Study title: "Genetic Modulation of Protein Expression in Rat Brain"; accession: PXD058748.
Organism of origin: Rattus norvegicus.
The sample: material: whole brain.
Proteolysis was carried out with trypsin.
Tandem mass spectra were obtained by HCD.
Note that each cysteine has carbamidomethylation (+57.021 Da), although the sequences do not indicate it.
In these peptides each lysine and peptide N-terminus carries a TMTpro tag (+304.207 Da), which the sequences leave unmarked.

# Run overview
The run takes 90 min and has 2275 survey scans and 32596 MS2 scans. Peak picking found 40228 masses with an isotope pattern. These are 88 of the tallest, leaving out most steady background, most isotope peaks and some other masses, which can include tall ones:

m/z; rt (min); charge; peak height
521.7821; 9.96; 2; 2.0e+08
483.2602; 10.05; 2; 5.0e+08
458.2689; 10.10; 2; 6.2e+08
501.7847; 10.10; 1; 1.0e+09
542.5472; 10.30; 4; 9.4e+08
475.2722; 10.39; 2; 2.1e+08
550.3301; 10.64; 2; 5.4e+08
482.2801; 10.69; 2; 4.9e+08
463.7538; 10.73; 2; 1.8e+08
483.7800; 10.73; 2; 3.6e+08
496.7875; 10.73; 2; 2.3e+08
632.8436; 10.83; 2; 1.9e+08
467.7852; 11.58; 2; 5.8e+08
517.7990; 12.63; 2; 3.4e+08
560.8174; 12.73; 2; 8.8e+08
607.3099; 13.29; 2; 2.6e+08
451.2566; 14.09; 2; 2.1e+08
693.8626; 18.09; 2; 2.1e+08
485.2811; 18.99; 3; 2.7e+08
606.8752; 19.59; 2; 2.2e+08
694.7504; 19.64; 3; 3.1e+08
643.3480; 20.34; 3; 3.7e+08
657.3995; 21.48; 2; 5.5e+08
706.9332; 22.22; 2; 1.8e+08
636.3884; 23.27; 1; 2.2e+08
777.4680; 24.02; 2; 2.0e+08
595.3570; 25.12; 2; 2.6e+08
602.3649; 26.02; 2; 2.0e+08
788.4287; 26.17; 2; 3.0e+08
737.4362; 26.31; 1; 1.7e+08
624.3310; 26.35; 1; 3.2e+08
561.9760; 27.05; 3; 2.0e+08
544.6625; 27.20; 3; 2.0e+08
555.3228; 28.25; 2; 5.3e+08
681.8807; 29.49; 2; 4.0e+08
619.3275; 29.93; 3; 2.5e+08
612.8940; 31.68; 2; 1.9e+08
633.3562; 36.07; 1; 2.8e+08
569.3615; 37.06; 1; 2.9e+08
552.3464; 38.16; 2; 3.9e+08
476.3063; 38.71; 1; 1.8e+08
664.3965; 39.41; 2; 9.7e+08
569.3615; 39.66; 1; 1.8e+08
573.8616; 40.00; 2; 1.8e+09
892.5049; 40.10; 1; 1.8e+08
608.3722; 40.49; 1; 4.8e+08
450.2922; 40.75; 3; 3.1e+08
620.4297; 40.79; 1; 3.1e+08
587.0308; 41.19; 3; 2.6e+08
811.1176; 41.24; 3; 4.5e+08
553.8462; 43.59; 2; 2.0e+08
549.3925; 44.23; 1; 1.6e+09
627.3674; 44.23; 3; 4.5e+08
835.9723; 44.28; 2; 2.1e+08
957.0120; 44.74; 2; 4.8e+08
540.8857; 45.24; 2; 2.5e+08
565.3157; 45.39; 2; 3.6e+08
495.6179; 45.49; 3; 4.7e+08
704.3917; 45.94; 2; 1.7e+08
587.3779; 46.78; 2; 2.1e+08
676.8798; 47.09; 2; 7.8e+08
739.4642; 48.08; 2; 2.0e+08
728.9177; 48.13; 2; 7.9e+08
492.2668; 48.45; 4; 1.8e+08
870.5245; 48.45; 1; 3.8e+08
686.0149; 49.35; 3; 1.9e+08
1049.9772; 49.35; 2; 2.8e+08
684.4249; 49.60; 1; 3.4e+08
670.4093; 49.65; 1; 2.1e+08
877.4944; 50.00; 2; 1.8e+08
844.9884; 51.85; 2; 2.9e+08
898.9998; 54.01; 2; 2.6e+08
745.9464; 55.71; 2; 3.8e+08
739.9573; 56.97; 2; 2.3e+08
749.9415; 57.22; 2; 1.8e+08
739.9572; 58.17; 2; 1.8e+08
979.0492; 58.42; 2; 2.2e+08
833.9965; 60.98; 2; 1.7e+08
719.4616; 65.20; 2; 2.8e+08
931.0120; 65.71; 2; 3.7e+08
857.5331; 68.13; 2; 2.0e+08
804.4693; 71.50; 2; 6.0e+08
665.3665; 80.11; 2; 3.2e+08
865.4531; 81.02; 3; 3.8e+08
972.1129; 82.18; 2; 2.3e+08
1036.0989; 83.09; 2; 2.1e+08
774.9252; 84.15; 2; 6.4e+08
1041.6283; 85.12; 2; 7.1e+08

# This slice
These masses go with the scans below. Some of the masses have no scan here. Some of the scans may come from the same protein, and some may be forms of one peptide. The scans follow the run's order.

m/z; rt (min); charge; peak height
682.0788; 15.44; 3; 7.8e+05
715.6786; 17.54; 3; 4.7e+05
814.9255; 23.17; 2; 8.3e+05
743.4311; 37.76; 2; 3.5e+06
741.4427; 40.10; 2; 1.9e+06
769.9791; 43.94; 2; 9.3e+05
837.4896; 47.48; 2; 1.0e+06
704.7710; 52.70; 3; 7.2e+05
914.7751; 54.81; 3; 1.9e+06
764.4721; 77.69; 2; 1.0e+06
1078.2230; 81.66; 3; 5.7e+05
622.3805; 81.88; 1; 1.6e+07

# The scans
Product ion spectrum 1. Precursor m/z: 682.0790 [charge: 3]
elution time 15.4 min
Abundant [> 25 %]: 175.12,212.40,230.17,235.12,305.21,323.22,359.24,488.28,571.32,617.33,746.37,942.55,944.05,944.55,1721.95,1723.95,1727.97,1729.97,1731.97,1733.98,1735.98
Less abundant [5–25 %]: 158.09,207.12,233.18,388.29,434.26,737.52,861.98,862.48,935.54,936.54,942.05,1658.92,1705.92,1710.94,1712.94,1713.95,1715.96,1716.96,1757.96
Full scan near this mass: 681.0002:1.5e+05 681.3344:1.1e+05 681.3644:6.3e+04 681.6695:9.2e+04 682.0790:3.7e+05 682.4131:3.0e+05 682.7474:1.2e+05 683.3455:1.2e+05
Annotated peaks: 175.12: y1 | 359.24: y3 | 488.28: y4 | 617.33: y5 | 746.37: y6 | 737.52: b1 | 158.09: y1-NH3 | 305.21: intact tag
Top hit: KKEEEELAR
Probability: 98%

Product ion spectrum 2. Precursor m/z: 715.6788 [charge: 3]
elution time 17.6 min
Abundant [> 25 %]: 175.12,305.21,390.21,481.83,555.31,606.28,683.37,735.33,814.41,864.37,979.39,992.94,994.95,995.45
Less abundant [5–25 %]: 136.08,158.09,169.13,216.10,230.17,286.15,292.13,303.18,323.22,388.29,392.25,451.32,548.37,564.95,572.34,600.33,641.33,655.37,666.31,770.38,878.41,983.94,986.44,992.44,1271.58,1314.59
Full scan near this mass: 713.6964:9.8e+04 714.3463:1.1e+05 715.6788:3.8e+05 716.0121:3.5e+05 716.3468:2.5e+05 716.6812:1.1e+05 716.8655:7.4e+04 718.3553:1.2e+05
Annotated peaks: 175.12: y1 | 303.18: y2 | 390.21: y3 | 606.28: y5 | 735.33: y6 | 864.37: y7 | 979.39: y8 | 666.31: y11++ | 392.25: b1 | 555.31: b2 | 683.37: b3 | 814.41: b4 | 641.33: b8++ | 770.38: b10++ | 878.41: b12++ | 158.09: y1-NH3 | 286.15: y2-NH3 | 1314.59: y11-NH3 | 655.37: a3 | 216.10: int(SQ) | 292.13: int(YQ) | 136.08: immonium Y | 305.21: intact tag
Top hit: SYQMPVRDEESESQR
Probability: 99%

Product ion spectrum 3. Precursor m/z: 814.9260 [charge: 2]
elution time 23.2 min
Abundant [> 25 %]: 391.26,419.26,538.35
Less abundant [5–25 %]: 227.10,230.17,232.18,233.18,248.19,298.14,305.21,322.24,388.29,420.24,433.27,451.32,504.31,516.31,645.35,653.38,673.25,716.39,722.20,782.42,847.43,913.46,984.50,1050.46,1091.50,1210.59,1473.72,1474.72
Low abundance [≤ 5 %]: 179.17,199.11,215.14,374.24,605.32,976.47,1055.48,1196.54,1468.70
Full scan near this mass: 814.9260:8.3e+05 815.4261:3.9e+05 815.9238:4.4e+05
Annotated peaks: 451.32: y1 | 538.35: y2 | 653.38: y3 | 782.42: y4 | 913.46: y5 | 984.50: y6 | 1210.59: y8 | 419.26: b1 | 516.31: b2 | 645.35: b3 | 716.39: b4 | 847.43: b5 | 976.47: b6 | 1091.50: b7 | 391.26: a1 | 199.11: int(PE-CO) | 227.10: int(PE) | 298.14: int(PEA) | 673.25: int(PEAMED) | 305.21: intact tag
Top hit: NPEAMEDSK
Probability: 99%

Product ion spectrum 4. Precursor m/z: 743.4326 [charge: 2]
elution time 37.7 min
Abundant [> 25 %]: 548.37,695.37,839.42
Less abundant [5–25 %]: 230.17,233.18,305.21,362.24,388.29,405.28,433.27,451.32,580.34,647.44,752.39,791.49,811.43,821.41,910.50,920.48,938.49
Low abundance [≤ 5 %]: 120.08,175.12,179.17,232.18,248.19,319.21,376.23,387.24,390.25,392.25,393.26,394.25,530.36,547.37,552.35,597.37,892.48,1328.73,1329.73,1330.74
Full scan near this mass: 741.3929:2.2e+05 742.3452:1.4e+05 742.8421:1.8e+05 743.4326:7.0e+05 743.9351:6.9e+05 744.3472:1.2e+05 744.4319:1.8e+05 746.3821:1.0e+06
Annotated peaks: 451.32: y1 | 548.37: y2 | 647.44: y3 | 791.49: y5 | 362.24: b1 | 433.27: b2 | 580.34: b3 | 695.37: b4 | 752.39: b5 | 839.42: b6 | 938.49: b7 | 530.36: y2-H2O | 821.41: b6-H2O | 920.48: b7-H2O | 405.28: a2 | 552.35: a3 | 811.43: a6 | 910.50: a7 | 120.08: immonium F | 305.21: intact tag
Top hit: GAFDGSVPK
Probability: 99%

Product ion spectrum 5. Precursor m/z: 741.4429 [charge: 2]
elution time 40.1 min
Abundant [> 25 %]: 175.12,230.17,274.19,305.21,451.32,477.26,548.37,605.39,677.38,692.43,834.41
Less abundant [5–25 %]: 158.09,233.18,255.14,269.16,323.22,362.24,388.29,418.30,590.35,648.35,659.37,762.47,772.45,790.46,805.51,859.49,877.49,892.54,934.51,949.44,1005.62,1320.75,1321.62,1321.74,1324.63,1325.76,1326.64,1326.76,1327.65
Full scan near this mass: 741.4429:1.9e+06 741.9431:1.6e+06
Annotated peaks: 451.32: y1 | 548.37: y2 | 605.39: y3 | 692.43: y4 | 805.51: y5 | 892.54: y6 | 1005.62: y7 | 362.24: b1 | 477.26: b2 | 590.35: b3 | 677.38: b4 | 790.46: b5 | 877.49: b6 | 934.51: b7 | 659.37: b4-H2O | 772.45: b5-H2O | 859.49: b6-H2O | 762.47: a5 | 305.21: intact tag
Top hit: GDISLSGPK
Probability: 99%

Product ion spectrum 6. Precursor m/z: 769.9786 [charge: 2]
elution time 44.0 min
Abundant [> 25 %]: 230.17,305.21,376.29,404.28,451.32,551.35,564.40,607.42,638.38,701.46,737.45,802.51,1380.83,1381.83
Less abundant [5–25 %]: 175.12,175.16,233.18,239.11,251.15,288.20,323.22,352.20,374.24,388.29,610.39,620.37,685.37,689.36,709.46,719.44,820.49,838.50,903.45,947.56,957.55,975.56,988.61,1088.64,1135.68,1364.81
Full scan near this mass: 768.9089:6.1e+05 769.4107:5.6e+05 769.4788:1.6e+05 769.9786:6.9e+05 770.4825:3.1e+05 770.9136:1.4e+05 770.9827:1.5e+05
Annotated peaks: 451.32: y1 | 564.40: y2 | 701.46: y3 | 802.51: y4 | 988.61: y6 | 1135.68: y7 | 404.28: b1 | 551.35: b2 | 638.38: b3 | 737.45: b4 | 838.50: b5 | 975.56: b6 | 1088.64: b7 | 620.37: b3-H2O | 719.44: b4-H2O | 820.49: b5-H2O | 957.55: b6-H2O | 376.29: a1 | 610.39: a3 | 709.46: a4 | 947.56: a6 | 239.11: int(TH) | 251.15: int(HI) | 352.20: int(THI) | 305.21: intact tag
Top hit: VFSVTHIK
Probability: 99%

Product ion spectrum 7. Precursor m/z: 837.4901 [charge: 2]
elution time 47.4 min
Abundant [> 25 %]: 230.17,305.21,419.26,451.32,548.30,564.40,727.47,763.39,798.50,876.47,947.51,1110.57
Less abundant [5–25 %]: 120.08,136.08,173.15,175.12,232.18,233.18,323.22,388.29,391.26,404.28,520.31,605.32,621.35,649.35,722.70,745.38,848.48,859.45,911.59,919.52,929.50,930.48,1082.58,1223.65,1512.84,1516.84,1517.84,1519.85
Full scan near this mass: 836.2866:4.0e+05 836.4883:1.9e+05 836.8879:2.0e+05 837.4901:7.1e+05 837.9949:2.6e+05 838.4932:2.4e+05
Annotated peaks: 451.32: y1 | 564.40: y2 | 727.47: y3 | 798.50: y4 | 911.59: y5 | 419.26: b1 | 548.30: b2 | 649.35: b3 | 763.39: b4 | 876.47: b5 | 947.51: b6 | 1110.57: b7 | 1223.65: b8 | 745.38: b4-H2O | 859.45: b5-NH3 | 929.50: b6-H2O | 930.48: b6-NH3 | 391.26: a1 | 520.31: a2 | 621.35: a3 | 848.48: a5 | 919.52: a6 | 1082.58: a7 | 136.08: immonium Y | 305.21: intact tag
Top hit: NETNLAYLK
Probability: 99%

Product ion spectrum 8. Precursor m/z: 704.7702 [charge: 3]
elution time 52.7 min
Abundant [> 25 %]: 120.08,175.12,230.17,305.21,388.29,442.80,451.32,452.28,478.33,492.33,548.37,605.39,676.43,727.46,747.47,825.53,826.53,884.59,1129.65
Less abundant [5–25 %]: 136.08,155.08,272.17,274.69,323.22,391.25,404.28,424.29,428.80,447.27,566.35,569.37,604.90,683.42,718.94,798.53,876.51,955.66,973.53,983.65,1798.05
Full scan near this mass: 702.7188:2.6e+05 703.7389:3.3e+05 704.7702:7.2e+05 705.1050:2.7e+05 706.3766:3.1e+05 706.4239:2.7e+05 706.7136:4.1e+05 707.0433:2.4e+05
Annotated peaks: 451.32: y1 | 548.37: y2 | 274.69: y2++ | 605.39: y3 | 676.43: y4 | 747.47: y5 | 876.51: y6 | 1129.65: y9 | 452.28: b1 | 884.59: b2 | 442.80: b2++ | 983.65: b3 | 492.33: b3++ | 569.37: b5++ | 683.42: b7++ | 718.94: b8++ | 424.29: a1 | 955.66: a3 | 155.08: int(PG) | 120.08: immonium F | 305.21: intact tag
Top hit: FKVPGVEAAGPK
Probability: 99%

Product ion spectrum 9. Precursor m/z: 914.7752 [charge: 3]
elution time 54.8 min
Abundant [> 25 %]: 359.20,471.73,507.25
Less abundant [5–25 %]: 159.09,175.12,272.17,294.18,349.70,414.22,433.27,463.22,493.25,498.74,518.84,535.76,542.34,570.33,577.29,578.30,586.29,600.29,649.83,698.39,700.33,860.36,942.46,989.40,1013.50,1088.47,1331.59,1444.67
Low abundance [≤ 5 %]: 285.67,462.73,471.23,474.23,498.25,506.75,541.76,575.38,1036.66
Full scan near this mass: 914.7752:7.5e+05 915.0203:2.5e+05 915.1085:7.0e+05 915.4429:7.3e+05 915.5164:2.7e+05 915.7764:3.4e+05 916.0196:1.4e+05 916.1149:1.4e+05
Annotated peaks: 175.12: y1 | 272.17: y2 | 359.20: y3 | 474.23: y4 | 700.33: y6 | 860.36: y7 | 989.40: y8 | 1088.47: y9 | 1331.59: y12 | 1444.67: y13 | 433.27: b1 | 570.33: b2 | 285.67: b2++ | 698.39: b3 | 349.70: b3++ | 414.22: b4++ | 942.46: b5 | 471.73: b5++ | 1013.50: b6 | 507.25: b6++ | 600.29: b7++ | 649.83: b8++ | 462.73: b5-H2O++ | 463.22: b5-NH3++ | 498.25: b6-H2O++ | 498.74: b6-NH3++ | 542.34: a2 | 159.09: immonium W
Top hit: QHQEDAWVIGSVVECPEDSPR
Probability: 99%

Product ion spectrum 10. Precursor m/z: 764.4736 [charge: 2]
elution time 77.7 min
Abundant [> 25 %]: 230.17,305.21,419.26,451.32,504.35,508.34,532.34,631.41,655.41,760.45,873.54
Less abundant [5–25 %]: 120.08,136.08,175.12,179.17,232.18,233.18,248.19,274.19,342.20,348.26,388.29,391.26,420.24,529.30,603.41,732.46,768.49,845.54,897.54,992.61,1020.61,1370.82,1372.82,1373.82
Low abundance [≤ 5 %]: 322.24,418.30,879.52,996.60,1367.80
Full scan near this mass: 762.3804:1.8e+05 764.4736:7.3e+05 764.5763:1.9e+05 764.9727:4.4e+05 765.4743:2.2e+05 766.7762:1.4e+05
Annotated peaks: 451.32: y1 | 508.34: y2 | 655.41: y3 | 768.49: y4 | 897.54: y5 | 996.60: y6 | 419.26: b1 | 532.34: b2 | 631.41: b3 | 760.45: b4 | 873.54: b5 | 1020.61: b6 | 879.52: y5-H2O | 391.26: a1 | 504.35: a2 | 603.41: a3 | 732.46: a4 | 845.54: a5 | 992.61: a6 | 342.20: int(LVE) | 120.08: immonium F | 305.21: intact tag
Top hit: NLVELFGK
Probability: 99%

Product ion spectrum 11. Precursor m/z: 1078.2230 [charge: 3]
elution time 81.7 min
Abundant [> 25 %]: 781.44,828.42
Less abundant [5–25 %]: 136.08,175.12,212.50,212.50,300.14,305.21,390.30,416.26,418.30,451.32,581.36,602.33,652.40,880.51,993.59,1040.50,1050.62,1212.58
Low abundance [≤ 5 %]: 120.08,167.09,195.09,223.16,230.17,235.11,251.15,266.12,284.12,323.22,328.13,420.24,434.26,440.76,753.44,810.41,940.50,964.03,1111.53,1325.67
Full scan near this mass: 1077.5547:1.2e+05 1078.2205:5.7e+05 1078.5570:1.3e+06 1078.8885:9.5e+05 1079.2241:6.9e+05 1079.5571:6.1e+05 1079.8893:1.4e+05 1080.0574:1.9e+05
Annotated peaks: 175.12: y1 | 416.26: y4 | 602.33: y6 | 828.42: y8 | 1040.50: y10 | 1111.53: y11 | 1212.58: y12 | 1325.67: y13 | 418.30: b1 | 581.36: b2 | 652.40: b3 | 781.44: b4 | 880.51: b5 | 993.59: b6 | 1050.62: b7 | 810.41: y8-H2O | 390.30: a1 | 753.44: a4 | 167.09: int(GH-CO) | 195.09: int(GH) | 223.16: int(HI-CO) | 235.11: int(YA) | 251.15: int(HI) | 266.12: int(AGH) | 284.12: int(APD) | 136.08: immonium Y | 305.21: intact tag
Top hit: IYAEVLGYGLSGDAGHITAPDPEGEGALR
Probability: 99%

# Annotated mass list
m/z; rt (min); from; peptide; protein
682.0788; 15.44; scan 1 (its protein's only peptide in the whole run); KKEEEELAR; Stambp (rests on one peptide)
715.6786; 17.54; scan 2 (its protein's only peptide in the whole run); SYQMPVRDEESESQR; Ppp1r12c (rests on one peptide)
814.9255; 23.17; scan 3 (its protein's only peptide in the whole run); NPEAMEDSK; Cdh6 (rests on one peptide)
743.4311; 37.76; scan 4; GAFDGSVPK; Ahnak
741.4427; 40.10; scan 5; GDISLSGPK; Ahnak
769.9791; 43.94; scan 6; VFSVTHIK; Sv2a
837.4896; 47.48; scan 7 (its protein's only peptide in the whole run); NETNLAYLK; Nyap2 (rests on one peptide)
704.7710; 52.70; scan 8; FKVPGVEAAGPK; Ahnak
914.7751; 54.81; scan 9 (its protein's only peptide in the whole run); QHQEDAWVIGSVVECPEDSPR; Gart (rests on one peptide)
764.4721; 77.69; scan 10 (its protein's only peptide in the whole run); NLVELFGK; Itm2a (rests on one peptide)
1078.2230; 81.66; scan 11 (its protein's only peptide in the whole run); IYAEVLGYGLSGDAGHITAPDPEGEGALR; Oxsm (rests on one peptide)
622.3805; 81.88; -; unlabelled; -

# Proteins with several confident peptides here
- Scans 4, 5 and 8: 3 peptides of AHNAK nucleoprotein (Ahnak, A0ABK0LFP9). These scans cover residues 687-695, 4665-4673 and 4945-4956 of its 5678 residues.